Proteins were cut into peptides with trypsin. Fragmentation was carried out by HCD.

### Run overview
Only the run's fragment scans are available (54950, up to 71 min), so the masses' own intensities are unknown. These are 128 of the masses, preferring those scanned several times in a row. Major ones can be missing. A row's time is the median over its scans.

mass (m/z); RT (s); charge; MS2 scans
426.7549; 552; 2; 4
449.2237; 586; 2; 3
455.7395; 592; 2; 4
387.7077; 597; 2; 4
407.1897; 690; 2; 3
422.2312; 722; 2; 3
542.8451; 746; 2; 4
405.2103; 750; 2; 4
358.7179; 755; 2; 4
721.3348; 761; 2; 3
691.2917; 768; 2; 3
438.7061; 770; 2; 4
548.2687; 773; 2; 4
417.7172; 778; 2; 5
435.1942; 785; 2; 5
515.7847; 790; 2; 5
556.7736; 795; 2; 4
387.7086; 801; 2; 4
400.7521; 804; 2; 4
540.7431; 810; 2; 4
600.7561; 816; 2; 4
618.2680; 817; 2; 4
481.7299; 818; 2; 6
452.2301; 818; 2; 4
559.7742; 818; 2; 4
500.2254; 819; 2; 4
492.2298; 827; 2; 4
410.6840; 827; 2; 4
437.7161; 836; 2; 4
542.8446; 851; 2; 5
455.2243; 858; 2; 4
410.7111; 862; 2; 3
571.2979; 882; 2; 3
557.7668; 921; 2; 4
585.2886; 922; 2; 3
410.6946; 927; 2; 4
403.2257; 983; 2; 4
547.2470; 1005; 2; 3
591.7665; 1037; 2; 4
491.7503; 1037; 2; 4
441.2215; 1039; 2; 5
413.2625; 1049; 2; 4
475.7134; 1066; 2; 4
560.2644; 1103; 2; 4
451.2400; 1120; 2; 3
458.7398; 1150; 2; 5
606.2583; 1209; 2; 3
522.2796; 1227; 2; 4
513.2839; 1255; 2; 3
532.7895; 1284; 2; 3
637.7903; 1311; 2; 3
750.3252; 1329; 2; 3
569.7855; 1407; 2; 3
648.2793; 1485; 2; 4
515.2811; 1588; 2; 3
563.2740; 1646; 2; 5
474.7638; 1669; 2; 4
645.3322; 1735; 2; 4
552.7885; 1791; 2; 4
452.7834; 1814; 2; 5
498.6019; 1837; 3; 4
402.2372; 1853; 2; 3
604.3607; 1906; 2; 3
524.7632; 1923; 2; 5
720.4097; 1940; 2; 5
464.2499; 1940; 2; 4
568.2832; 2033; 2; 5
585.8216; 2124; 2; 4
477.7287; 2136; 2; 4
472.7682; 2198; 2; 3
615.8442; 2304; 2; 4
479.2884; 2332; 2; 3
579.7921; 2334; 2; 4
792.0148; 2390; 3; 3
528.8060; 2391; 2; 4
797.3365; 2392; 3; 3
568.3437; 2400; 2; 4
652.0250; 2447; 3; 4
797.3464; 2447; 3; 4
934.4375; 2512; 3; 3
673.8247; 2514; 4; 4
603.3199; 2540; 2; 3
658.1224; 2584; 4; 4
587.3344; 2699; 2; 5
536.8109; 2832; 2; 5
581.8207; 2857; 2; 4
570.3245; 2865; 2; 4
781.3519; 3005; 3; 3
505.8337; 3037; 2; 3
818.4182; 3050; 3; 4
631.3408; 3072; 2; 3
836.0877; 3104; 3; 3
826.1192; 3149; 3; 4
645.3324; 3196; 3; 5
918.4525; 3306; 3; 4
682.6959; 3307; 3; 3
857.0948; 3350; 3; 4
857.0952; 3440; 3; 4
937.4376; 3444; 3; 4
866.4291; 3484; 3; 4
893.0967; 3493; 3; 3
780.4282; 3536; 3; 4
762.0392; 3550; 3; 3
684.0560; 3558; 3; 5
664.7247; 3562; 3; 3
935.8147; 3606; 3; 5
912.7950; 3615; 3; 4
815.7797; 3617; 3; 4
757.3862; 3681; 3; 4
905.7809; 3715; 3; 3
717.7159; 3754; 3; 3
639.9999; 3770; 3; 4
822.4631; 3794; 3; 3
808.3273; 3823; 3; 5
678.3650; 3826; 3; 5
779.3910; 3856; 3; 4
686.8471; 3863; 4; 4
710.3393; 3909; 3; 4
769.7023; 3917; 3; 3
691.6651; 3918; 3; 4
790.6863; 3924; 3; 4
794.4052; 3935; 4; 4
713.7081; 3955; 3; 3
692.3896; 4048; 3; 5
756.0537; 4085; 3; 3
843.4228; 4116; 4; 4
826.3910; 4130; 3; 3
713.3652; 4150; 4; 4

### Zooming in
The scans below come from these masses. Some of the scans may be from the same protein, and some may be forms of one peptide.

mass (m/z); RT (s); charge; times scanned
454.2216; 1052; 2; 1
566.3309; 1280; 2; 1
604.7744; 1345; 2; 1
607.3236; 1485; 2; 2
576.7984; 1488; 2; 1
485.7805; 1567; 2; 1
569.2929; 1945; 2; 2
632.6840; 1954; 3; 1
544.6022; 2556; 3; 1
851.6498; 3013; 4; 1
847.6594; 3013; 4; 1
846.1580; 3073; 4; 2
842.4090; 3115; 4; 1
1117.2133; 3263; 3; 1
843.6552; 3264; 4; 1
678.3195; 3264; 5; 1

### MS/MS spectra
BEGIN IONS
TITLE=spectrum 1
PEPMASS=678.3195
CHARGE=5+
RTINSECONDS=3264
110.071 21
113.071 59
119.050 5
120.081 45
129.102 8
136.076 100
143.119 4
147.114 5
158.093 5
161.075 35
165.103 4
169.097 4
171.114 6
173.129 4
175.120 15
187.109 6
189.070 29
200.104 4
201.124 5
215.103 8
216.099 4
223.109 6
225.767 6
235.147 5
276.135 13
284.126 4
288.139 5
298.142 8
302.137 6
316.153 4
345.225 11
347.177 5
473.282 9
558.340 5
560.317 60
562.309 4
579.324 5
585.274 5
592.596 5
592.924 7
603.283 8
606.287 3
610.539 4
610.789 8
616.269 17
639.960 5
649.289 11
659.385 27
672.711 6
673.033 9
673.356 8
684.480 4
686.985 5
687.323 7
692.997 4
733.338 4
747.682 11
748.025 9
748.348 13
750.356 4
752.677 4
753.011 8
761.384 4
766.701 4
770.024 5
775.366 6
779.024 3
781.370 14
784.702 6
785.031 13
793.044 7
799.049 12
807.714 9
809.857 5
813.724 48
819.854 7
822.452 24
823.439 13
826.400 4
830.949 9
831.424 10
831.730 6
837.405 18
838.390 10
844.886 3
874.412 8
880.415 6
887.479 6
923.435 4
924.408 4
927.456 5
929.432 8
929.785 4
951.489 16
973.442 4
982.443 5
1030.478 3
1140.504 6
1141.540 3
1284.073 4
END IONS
Matches: no peptide assigned

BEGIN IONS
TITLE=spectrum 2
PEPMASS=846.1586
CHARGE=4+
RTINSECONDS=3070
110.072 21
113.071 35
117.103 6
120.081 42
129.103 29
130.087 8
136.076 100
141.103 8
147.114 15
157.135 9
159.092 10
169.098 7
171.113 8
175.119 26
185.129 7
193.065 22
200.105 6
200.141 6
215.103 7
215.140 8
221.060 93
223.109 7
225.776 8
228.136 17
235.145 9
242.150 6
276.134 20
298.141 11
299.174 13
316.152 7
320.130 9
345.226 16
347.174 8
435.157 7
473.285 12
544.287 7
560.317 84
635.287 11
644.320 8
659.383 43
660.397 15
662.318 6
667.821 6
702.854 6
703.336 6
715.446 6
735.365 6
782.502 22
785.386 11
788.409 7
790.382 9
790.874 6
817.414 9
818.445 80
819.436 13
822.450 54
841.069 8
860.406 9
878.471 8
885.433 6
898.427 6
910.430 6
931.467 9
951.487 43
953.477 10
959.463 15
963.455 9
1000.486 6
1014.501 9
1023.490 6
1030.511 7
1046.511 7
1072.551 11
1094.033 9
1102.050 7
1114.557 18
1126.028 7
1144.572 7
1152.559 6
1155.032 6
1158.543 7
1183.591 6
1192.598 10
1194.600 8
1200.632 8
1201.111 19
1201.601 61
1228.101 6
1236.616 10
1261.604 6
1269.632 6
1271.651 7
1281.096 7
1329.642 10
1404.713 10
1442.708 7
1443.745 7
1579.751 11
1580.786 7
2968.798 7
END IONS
Matches:
- GM[Dioxidation]VDSLFQAPTGTGTHHAVLQSYEYVSQGLR [high, 85%]
Assignments: 110.072 is immonium H, 120.081 is immonium F, 136.076 is immonium Y, 141.103 is AP-CO internal, 169.098 is AP internal, 171.113 is AV internal, 175.119 is y1, 193.065 is a2, 200.105 is QA internal, 215.103 is VD internal, 221.060 is b2, 242.150 is LQ internal, 276.134 is FQ internal, 298.141 is DSL-H2O internal, 299.174 is QGL internal, 316.152 is DSL internal, 320.130 is b3, 345.226 is y3, 347.174 is FQA internal, 435.157 is b4, 473.285 is y4, 560.317 is y5, 659.383 is y6, 822.450 is y7, 951.487 is y8, 1014.501 is y18-NH3^2, 1102.050 is y20^2, 1114.557 is y9, 1126.028 is b22-NH3^2, 1152.559 is y21^2, 1183.591 is y10-H2O, 1192.598 is y22-NH3^2, 1201.111 is y22^2, 1201.601 is y10, 1228.101 is y23-NH3^2, 1236.616 is y23^2, 1329.642 is y11, 1442.708 is y12

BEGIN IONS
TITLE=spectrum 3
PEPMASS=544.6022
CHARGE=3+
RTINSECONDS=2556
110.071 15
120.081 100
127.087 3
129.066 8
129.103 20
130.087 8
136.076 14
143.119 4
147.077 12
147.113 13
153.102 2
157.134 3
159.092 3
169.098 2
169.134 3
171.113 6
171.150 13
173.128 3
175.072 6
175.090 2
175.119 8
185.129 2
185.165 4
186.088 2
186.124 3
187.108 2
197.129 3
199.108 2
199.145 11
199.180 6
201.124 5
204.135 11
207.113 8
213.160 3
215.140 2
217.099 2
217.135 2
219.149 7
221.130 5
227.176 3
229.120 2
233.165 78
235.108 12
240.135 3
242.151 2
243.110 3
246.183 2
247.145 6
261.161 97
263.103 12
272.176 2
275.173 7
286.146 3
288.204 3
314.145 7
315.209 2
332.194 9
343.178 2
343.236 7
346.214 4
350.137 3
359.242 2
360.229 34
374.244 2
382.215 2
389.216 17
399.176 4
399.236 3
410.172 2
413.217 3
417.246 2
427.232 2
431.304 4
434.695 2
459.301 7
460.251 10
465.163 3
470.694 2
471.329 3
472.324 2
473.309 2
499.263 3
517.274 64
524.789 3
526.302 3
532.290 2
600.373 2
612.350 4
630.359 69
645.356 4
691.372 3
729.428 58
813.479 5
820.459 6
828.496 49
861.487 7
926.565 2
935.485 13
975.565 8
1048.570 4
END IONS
Matches:
- SSFDFIDGYEKPVK [very high, 99%]
Assignments: 120.081 is immonium F, 129.103 is y1-H2O, 130.087 is y1-NH3, 136.076 is immonium Y, 147.077 is a2, 147.113 is y1, 175.072 is b2, 246.183 is y2, 343.236 is y3, 471.329 is y4, 524.789 is y9^2, 600.373 is y5, 820.459 is y7, 935.485 is y8, 1048.570 is y9
Likely interfering peptide: LFVVIGAGGAGK (2+, m/z 544.83): 204.135 is y2, 261.161 is b2, 275.173 is y3, 332.194 is y4, 360.229 is b3, 389.216 is y5, 459.301 is b4, 460.251 is y6, 517.274 is y7, 630.359 is y8, 729.428 is y9, 828.496 is y10, 975.565 is y11

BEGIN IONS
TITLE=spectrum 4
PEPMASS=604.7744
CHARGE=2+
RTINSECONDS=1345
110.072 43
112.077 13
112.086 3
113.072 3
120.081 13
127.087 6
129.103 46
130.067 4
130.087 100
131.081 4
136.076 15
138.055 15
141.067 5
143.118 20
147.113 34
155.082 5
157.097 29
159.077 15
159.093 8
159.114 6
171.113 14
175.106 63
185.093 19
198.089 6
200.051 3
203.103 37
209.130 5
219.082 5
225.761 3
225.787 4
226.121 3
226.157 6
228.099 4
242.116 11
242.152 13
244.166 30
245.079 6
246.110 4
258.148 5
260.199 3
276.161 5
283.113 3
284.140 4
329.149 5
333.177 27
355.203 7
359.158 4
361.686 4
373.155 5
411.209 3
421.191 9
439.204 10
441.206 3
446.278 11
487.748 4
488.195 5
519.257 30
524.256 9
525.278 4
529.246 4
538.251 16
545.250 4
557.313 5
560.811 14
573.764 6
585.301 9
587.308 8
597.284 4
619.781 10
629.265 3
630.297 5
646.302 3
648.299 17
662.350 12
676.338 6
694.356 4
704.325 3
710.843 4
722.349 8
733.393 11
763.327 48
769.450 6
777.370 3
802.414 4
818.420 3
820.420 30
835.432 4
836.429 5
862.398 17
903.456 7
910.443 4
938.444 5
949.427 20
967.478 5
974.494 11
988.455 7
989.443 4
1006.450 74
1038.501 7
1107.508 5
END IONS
Matches:
- TTGSVDEWGEK [very high, 99%]
Assignments: 129.103 is y1-H2O, 130.087 is y1-NH3, 131.081 is TG-CO internal, 141.067 is TG-H2O internal, 147.113 is y1, 159.077 is TG internal, 159.093 is immonium W, 175.106 is a2, 185.093 is b2-H2O, 203.103 is b2, 228.099 is TGS-H2O internal, 242.116 is b3-H2O, 245.079 is DE internal, 246.110 is TGS internal, 258.148 is y2-H2O, 329.149 is b4-H2O, 333.177 is y3, 359.158 is GSVD internal, 519.257 is y4, 545.250 is y10-H2O^2, 648.299 is y5, 763.327 is y6, 862.398 is y7, 949.427 is y8, 1006.450 is y9, 1107.508 is y10

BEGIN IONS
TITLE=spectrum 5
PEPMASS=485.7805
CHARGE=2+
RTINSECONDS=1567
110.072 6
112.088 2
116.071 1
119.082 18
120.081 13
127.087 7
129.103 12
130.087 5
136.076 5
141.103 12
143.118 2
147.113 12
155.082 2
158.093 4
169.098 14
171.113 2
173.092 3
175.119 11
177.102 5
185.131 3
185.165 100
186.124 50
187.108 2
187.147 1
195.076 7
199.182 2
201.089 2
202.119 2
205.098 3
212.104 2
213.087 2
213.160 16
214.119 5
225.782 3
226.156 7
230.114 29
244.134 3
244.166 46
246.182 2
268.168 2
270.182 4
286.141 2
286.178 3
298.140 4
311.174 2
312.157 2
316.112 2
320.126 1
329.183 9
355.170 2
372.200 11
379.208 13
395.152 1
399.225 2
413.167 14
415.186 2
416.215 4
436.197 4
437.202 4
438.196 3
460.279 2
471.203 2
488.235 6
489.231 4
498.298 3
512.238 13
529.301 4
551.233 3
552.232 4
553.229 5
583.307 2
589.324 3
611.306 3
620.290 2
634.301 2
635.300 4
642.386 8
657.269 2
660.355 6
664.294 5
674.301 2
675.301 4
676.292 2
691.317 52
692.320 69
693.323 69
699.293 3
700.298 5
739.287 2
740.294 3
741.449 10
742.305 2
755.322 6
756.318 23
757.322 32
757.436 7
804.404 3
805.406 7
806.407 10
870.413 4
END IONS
Matches:
- TQVLIGDPK [very high, 99%]
Assignments: 129.103 is y1-H2O, 130.087 is y1-NH3, 147.113 is y1, 202.119 is a2, 212.104 is b2-H2O, 213.087 is b2-NH3, 226.156 is y2-H2O, 230.114 is b2, 244.166 is y2, 311.174 is b3-H2O, 312.157 is b3-NH3, 329.183 is b3, 416.215 is y4, 529.301 is y5, 642.386 is y6, 741.449 is y7

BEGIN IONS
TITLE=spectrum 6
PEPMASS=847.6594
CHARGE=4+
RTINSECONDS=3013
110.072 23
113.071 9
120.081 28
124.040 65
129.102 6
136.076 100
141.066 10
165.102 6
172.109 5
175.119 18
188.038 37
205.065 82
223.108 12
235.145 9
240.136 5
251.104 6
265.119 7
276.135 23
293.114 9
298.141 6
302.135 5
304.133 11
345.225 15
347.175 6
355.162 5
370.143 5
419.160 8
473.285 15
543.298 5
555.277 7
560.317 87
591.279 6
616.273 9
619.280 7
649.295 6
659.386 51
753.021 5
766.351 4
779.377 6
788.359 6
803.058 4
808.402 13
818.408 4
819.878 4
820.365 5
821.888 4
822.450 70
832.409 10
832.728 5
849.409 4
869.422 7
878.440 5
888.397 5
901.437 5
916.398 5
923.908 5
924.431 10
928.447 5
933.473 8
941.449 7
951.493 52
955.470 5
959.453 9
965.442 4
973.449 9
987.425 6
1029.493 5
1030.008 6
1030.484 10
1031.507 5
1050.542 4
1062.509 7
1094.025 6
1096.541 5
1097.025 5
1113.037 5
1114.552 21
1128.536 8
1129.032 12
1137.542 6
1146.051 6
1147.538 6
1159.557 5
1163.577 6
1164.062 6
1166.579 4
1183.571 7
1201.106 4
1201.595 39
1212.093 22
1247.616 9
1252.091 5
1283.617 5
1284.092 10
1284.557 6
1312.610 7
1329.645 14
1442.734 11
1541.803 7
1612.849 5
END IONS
Matches: unidentified

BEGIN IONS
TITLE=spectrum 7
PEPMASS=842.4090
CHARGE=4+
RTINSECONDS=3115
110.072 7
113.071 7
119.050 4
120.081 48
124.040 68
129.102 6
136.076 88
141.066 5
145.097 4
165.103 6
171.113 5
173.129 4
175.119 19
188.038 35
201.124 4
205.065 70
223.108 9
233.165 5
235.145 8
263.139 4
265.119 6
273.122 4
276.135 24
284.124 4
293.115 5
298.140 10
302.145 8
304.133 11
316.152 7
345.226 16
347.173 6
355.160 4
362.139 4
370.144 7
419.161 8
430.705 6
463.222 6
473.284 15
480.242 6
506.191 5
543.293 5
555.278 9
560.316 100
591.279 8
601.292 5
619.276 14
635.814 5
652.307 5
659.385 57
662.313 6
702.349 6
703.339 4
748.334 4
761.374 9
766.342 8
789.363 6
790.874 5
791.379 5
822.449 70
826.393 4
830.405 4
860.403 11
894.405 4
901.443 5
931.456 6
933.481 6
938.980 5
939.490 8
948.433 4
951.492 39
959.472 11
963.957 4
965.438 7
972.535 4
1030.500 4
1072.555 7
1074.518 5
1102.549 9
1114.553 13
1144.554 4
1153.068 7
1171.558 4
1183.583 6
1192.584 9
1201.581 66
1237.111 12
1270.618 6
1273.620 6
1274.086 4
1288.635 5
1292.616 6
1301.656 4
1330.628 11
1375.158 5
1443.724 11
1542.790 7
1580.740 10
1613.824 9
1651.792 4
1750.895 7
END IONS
Relative to scan 2, the neutral mass is about 15.00 Da lighter. Recurring here: scan 2's y3, y4, y5, y6, y7, y8, y9 and y10.
Matches:
- GM[Oxidation]VDSLFQAPTGTGTHHAVLQ[Deamidated]SYEYVSQGLR [very high, 99%]
Assignments: 110.072 is immonium H, 120.081 is immonium F, 136.076 is immonium Y, 141.066 is b2-CH4SO, 171.113 is AV internal, 173.129 is SL-CO internal, 175.119 is y1, 201.124 is SL internal, 205.065 is b2, 235.145 is YV-CO internal, 263.139 is YV internal, 265.119 is YE-CO internal, 273.122 is SQG internal, 276.135 is a3, 293.115 is YE internal, 298.140 is DSL-H2O internal, 304.133 is b3, 316.152 is DSL internal, 345.226 is y3, 347.173 is FQA internal, 355.160 is b4-CH4SO, 362.139 is M[Oxidation]VD internal, 419.161 is b4, 463.222 is DSLF internal, 473.284 is y4, 506.191 is b5, 543.293 is y5-NH3, 555.278 is b6-CH4SO, 560.316 is y5, 591.279 is a6, 601.292 is y10^2, 619.276 is b6, 659.385 is y6, 702.349 is b7-CH4SO, 748.334 is b7-H2O, 766.342 is b7, 822.449 is y7, 830.405 is b8-CH4SO, 894.405 is b8, 901.443 is b9-CH4SO, 933.481 is y8-H2O, 951.492 is y8, 965.438 is b9, 1074.518 is b21-H2O^2, 1102.549 is y20^2, 1114.553 is y9, 1144.554 is y21-NH3^2, 1153.068 is y21^2, 1183.583 is y10-H2O, 1192.584 is y22-H2O^2, 1201.581 is y10, 1237.111 is y23^2, 1292.616 is y24-NH3^2, 1330.628 is y11, 1443.724 is y12, 1542.790 is y13, 1613.824 is y14, 1750.895 is y15

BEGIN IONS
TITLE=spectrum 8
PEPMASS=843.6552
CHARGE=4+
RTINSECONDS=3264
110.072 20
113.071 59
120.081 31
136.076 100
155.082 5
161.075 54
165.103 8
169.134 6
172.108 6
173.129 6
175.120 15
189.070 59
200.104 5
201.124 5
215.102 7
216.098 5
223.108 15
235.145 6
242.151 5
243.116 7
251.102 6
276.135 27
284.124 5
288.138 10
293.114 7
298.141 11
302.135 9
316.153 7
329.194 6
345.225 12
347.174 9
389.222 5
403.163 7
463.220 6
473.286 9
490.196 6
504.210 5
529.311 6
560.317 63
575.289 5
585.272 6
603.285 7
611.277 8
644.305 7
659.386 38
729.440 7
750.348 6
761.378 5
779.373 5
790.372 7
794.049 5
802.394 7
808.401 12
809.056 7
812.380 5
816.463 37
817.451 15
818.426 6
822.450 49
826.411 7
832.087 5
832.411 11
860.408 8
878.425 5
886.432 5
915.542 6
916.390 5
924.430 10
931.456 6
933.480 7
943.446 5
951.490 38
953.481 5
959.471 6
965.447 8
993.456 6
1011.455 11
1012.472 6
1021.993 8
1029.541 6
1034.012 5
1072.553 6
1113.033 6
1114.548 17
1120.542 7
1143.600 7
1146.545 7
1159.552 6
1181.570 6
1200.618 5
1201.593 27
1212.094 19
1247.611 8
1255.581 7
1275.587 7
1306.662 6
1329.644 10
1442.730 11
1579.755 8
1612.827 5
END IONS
Matches: unknown

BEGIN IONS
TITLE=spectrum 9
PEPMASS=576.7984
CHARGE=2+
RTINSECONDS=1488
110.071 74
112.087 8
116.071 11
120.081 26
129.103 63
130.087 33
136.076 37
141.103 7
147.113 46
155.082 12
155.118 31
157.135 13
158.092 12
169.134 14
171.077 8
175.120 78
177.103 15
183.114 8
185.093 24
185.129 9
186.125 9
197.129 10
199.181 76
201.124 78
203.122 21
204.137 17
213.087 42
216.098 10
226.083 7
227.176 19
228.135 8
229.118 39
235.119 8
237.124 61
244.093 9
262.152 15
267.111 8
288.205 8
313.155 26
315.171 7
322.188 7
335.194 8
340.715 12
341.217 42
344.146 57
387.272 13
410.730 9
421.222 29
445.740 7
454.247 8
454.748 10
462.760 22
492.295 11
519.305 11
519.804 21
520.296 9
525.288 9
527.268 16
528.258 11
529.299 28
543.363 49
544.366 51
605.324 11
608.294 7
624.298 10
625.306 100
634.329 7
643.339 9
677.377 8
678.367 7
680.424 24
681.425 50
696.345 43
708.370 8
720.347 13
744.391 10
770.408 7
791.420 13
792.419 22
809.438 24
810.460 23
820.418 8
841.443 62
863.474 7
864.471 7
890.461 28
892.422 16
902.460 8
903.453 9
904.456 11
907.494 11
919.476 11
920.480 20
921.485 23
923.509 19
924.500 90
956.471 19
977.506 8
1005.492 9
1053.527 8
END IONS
Matches:
- VPDPTNPVEGK [high, 90%]
Assignments: 129.103 is y1-H2O, 130.087 is y1-NH3, 147.113 is y1, 169.134 is a2, 186.125 is y2-H2O, 197.129 is b2, 204.137 is y2, 315.171 is y3-H2O, 421.222 is y8^2, 527.268 is y10^2, 529.299 is y5, 624.298 is b6, 643.339 is y6, 744.391 is y7, 820.418 is b8, 841.443 is y8, 956.471 is y9, 1053.527 is y10
Likely interfering peptide: VMQNNAAVFR (2+, m/z 575.29): 175.120 is y1, 322.188 is y2, 492.295 is y4, 677.377 is y6, 791.420 is y7, 919.476 is y8

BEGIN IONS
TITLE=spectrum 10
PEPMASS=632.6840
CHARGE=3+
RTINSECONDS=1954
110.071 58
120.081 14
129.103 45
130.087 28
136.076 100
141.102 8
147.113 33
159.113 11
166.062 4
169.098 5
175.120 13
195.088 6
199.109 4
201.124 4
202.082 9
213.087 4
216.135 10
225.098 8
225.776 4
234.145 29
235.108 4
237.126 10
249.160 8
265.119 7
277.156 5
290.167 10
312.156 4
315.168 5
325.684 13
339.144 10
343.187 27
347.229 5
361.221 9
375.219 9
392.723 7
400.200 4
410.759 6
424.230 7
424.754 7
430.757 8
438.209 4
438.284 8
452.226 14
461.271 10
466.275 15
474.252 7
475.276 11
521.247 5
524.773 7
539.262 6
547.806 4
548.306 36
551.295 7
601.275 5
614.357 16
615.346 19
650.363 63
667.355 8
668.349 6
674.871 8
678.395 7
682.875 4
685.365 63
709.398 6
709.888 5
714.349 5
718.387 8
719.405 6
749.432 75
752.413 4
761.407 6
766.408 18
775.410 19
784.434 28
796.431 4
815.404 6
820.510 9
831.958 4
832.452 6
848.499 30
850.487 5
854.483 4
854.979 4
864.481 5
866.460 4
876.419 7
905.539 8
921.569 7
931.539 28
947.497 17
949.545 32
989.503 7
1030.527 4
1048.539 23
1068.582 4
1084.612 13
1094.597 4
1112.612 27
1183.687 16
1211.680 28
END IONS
Matches:
- APIRPDVVTYVHSNISK [very high, 99%]
Assignments: 110.071 is immonium H, 129.103 is y1-H2O, 130.087 is y1-NH3, 136.076 is immonium Y, 141.102 is a2, 147.113 is y1, 169.098 is b2, 201.124 is VT internal, 202.082 is SN internal, 213.087 is PD internal, 216.135 is y2-H2O, 225.098 is HS internal, 234.145 is y2, 237.126 is TY-CO internal, 265.119 is TY internal, 312.156 is PDV internal, 315.168 is SNI internal, 325.684 is b6^2, 339.144 is HSN internal, 343.187 is y6^2, 347.229 is y3, 375.219 is b7^2, 392.723 is y7^2, 400.200 is YVH internal, 424.754 is b8^2, 438.209 is VHSN internal, 438.284 is b4, 452.226 is HSNI internal, 461.271 is y4, 466.275 is b9-H2O^2, 474.252 is y8^2, 475.276 is b9^2, 524.773 is y9^2, 547.806 is b10-H2O^2, 548.306 is y5, 650.363 is b6, 667.355 is y6-H2O, 674.871 is b12^2, 678.395 is PIRPDV internal, 685.365 is y6, 718.387 is b13^2, 749.432 is b7, 775.410 is b14^2, 784.434 is y7, 820.510 is a8, 831.958 is b15^2, 832.452 is b15^2 M+1, 848.499 is b8, 864.481 is y15^2, 866.460 is b16-H2O^2, 931.539 is b9-H2O, 947.497 is y8, 949.545 is b9, 1030.527 is y9-H2O, 1048.539 is y9, 1084.612 is a10, 1094.597 is b10-H2O, 1112.612 is b10, 1183.687 is a11, 1211.680 is b11

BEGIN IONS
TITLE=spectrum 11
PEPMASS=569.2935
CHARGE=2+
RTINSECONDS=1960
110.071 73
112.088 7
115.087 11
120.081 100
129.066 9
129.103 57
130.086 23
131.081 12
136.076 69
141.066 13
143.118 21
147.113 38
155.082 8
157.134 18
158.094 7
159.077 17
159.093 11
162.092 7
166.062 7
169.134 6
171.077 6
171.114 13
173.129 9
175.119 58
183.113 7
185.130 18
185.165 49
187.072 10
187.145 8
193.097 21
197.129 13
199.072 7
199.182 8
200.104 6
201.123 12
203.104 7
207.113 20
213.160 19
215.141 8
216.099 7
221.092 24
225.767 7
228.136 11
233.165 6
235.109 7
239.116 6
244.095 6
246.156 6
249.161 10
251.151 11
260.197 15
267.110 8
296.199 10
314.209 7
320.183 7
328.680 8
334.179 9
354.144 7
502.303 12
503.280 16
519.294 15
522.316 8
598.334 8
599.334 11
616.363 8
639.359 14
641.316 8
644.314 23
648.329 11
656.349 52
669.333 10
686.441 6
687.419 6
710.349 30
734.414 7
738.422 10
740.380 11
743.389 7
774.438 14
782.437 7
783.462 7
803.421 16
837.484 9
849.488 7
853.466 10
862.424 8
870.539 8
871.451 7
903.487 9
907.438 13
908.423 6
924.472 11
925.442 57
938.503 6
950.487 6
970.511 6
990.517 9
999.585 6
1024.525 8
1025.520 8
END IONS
Matches:
- FSESAIDQIK [high, 90%]
Assignments: 120.081 is immonium F, 129.103 is y1-H2O, 130.086 is y1-NH3, 147.113 is y1, 207.113 is a2, 235.109 is b2, 260.197 is y2, 503.280 is y4, 599.334 is y5-NH3, 616.363 is y5, 774.438 is y7, 903.487 is y8, 990.517 is y9

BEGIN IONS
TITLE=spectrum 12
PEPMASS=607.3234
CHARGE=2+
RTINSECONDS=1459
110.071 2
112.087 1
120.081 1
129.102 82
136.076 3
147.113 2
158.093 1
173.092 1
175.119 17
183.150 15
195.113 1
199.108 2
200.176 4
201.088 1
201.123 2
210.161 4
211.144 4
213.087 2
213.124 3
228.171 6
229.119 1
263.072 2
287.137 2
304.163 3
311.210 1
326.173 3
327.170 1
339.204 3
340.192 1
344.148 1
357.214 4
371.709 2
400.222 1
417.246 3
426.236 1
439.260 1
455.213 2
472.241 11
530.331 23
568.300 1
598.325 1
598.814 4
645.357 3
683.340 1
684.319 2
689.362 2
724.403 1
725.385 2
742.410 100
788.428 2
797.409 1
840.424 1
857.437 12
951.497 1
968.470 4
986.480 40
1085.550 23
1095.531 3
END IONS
Matches:
- KVEDPDLLER [very high, 99%]
Assignments: 112.087 is immonium R-NH3, 158.093 is y1-NH3, 175.119 is y1, 200.176 is a2, 201.123 is VE-CO internal, 210.161 is b2-H2O, 211.144 is b2-NH3, 213.087 is DP internal, 228.171 is b2, 229.119 is VE internal, 287.137 is y2-NH3, 304.163 is y2, 326.173 is PDL internal, 339.204 is b3-H2O, 344.148 is VED internal, 357.214 is b3, 371.709 is y6^2, 400.222 is y3-NH3, 417.246 is y3, 455.213 is b4-NH3, 472.241 is b4, 530.331 is y4, 568.300 is PDLLE internal, 598.325 is precursor-H2O^2, 598.814 is precursor-NH3^2, 645.357 is y5, 684.319 is b6, 724.403 is y6-H2O, 725.385 is y6-NH3, 742.410 is y6, 797.409 is b7, 857.437 is y7, 968.470 is y8-H2O, 986.480 is y8, 1085.550 is y9

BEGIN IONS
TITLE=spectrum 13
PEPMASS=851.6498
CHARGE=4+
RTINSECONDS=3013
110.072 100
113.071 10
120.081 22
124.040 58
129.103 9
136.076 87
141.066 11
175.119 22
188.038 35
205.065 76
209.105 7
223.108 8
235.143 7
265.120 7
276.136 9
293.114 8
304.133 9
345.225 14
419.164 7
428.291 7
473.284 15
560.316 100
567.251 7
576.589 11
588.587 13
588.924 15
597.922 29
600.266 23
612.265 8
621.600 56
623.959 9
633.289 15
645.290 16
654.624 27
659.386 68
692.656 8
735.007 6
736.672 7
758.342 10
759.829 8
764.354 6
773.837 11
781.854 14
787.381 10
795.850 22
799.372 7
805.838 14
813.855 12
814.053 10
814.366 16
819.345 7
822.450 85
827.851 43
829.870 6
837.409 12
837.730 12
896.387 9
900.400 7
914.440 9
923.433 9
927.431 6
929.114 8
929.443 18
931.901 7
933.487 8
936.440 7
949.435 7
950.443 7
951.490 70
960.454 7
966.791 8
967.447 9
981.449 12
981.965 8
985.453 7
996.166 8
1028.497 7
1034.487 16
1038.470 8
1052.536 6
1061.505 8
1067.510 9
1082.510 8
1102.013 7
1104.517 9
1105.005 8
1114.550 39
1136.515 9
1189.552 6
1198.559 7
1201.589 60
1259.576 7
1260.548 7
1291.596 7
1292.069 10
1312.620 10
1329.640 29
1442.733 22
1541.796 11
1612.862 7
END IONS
Matches: unidentified

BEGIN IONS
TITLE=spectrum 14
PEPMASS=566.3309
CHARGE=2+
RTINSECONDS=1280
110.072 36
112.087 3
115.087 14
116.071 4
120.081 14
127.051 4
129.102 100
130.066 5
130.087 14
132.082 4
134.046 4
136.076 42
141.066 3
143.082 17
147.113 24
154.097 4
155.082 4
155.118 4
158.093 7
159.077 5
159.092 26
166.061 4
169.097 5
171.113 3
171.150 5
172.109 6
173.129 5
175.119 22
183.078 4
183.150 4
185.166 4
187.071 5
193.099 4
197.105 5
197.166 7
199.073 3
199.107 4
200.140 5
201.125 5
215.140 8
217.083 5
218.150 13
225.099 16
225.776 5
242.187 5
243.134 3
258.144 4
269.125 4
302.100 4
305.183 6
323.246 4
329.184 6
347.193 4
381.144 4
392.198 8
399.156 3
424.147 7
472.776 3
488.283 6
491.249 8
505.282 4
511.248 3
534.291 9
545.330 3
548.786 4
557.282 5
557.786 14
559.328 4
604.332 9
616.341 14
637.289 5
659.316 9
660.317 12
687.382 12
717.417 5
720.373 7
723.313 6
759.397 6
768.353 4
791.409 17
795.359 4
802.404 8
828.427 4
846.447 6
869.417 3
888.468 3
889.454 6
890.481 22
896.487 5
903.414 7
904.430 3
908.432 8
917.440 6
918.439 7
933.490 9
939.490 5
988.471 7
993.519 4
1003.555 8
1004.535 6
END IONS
Matches:
- KLVAGSAIGGMK [high, 90%]
Assignments: 129.102 is y1-H2O, 130.087 is y1-NH3, 147.113 is y1, 242.187 is b2, 323.246 is b3-H2O, 392.198 is y4, 505.282 is y5, 720.373 is y8, 791.409 is y9, 890.481 is y10, 1003.555 is y11

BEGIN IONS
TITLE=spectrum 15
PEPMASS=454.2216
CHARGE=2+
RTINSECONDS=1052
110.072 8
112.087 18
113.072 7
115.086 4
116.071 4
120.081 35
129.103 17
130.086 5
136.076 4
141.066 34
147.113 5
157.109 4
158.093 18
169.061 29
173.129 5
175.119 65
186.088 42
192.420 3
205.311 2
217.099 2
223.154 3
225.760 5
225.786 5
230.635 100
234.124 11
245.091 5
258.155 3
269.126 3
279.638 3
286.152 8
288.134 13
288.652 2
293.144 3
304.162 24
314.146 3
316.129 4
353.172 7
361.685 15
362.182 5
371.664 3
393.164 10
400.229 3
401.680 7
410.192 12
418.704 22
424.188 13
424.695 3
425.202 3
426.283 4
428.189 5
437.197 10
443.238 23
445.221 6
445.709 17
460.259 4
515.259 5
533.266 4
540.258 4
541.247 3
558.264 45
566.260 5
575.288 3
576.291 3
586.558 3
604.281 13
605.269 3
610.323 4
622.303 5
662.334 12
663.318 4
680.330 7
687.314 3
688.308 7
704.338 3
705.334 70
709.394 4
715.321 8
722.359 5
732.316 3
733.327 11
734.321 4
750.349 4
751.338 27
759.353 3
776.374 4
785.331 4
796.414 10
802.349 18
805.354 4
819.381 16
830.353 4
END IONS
Matches:
- ANFDRER [very high, 99%]
Assignments: 112.087 is immonium R-NH3, 120.081 is immonium F, 157.109 is y1-H2O, 158.093 is a2, 169.061 is b2-NH3, 175.119 is y1, 186.088 is b2, 279.638 is y4-NH3^2, 286.152 is y2-H2O, 304.162 is y2, 316.129 is b3-NH3, 353.172 is y5-NH3^2, 361.685 is y5^2, 410.192 is y6-NH3^2, 418.704 is y6^2, 443.238 is y3-NH3, 445.221 is precursor-H2O^2, 445.709 is precursor-NH3^2, 460.259 is y3, 558.264 is y4-NH3, 575.288 is y4, 576.291 is a5, 604.281 is b5, 705.334 is y5-NH3, 715.321 is b6-H2O, 722.359 is y5, 733.327 is b6, 819.381 is y6-NH3

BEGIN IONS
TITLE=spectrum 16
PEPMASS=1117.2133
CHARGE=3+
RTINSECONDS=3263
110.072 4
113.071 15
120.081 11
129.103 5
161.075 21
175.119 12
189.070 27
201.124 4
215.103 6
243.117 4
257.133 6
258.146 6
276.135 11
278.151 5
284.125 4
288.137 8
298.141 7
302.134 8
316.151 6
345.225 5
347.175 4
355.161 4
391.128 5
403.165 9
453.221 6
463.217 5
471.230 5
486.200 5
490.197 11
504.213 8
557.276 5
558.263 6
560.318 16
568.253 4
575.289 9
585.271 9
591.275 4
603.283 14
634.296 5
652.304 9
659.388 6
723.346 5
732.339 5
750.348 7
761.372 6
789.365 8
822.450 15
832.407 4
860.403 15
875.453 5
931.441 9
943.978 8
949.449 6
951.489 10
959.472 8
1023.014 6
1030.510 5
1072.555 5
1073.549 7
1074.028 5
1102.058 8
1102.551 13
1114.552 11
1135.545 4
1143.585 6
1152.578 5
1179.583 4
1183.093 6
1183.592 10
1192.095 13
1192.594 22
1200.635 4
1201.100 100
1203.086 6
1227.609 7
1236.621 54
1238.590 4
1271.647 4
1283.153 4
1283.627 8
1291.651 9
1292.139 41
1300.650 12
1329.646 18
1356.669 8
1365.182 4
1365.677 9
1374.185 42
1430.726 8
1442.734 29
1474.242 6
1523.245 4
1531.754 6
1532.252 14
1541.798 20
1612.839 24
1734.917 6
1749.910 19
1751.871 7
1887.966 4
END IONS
Compared with scan 2, this peptide measures about 31.99 Da lighter. The peaks in common include scan 2's y8, y9, y11, y12, y20^2, y21^2, y22^2 and y23^2. Moved by the same mass: scan 2's b2 to 189.070, b3 to 288.137, b4 to 403.165.
Matches:
- GMVDSLFQAPTGTGTHHAVLQSYEYVSQGLR [very high, 99%]
Assignments: 110.072 is immonium H, 120.081 is immonium F, 161.075 is a2, 175.119 is y1, 189.070 is b2, 201.124 is SL internal, 215.103 is VD internal, 276.135 is FQ internal, 284.125 is VDS-H2O internal, 288.137 is b3, 298.141 is DSL-H2O internal, 302.134 is VDS internal, 316.151 is DSL internal, 345.225 is y3, 347.175 is FQA internal, 403.165 is b4, 463.217 is DSLF internal, 490.197 is b5, 560.318 is y5, 575.289 is a6, 585.271 is b6-H2O, 603.283 is b6, 659.388 is y6, 732.339 is b7-H2O, 750.348 is b7, 822.450 is y7, 860.403 is b8-H2O, 875.453 is y15^2, 931.441 is b9-H2O, 943.978 is y16^2, 949.449 is b9, 951.489 is y8, 1023.014 is y18^2, 1073.549 is y19^2, 1102.058 is y20^2, 1102.551 is y20^2 M+1, 1114.552 is y9, 1152.578 is y21^2, 1192.095 is y22-H2O^2, 1192.594 is y22-NH3^2, 1201.100 is y22^2, 1227.609 is y23-H2O^2, 1236.621 is y23^2, 1291.651 is y24-H2O^2, 1292.139 is y24-NH3^2, 1300.650 is y24^2, 1329.646 is y11, 1365.182 is y25-H2O^2, 1365.677 is y25-NH3^2, 1374.185 is y25^2, 1430.726 is y26^2, 1442.734 is y12, 1474.242 is y27^2, 1523.245 is y28-NH3^2, 1531.754 is y28^2, 1532.252 is y28^2 M+1, 1541.798 is y13, 1612.839 is y14, 1749.910 is y15

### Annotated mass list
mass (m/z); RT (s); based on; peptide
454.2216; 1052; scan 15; ANFDRER
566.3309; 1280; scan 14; KLVAGSAIGGMK
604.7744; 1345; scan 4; TTGSVDEWGEK
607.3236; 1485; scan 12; KVEDPDLLER
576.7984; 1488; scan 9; VPDPTNPVEGK
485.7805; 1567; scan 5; TQVLIGDPK
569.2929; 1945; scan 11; FSESAIDQIK
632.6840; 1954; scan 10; APIRPDVVTYVHSNISK
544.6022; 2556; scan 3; SSFDFIDGYEKPVK
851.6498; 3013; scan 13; not assigned
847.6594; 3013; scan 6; not assigned
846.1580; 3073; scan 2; GM[Dioxidation]VDSLFQAPTGTGTHHAVLQSYEYVSQGLR
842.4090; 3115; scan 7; GM[Oxidation]VDSLFQAPTGTGTHHAVLQ[Deamidated]SYEYVSQGLR
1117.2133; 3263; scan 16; GMVDSLFQAPTGTGTHHAVLQSYEYVSQGLR
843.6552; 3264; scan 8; not assigned
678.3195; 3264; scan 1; not assigned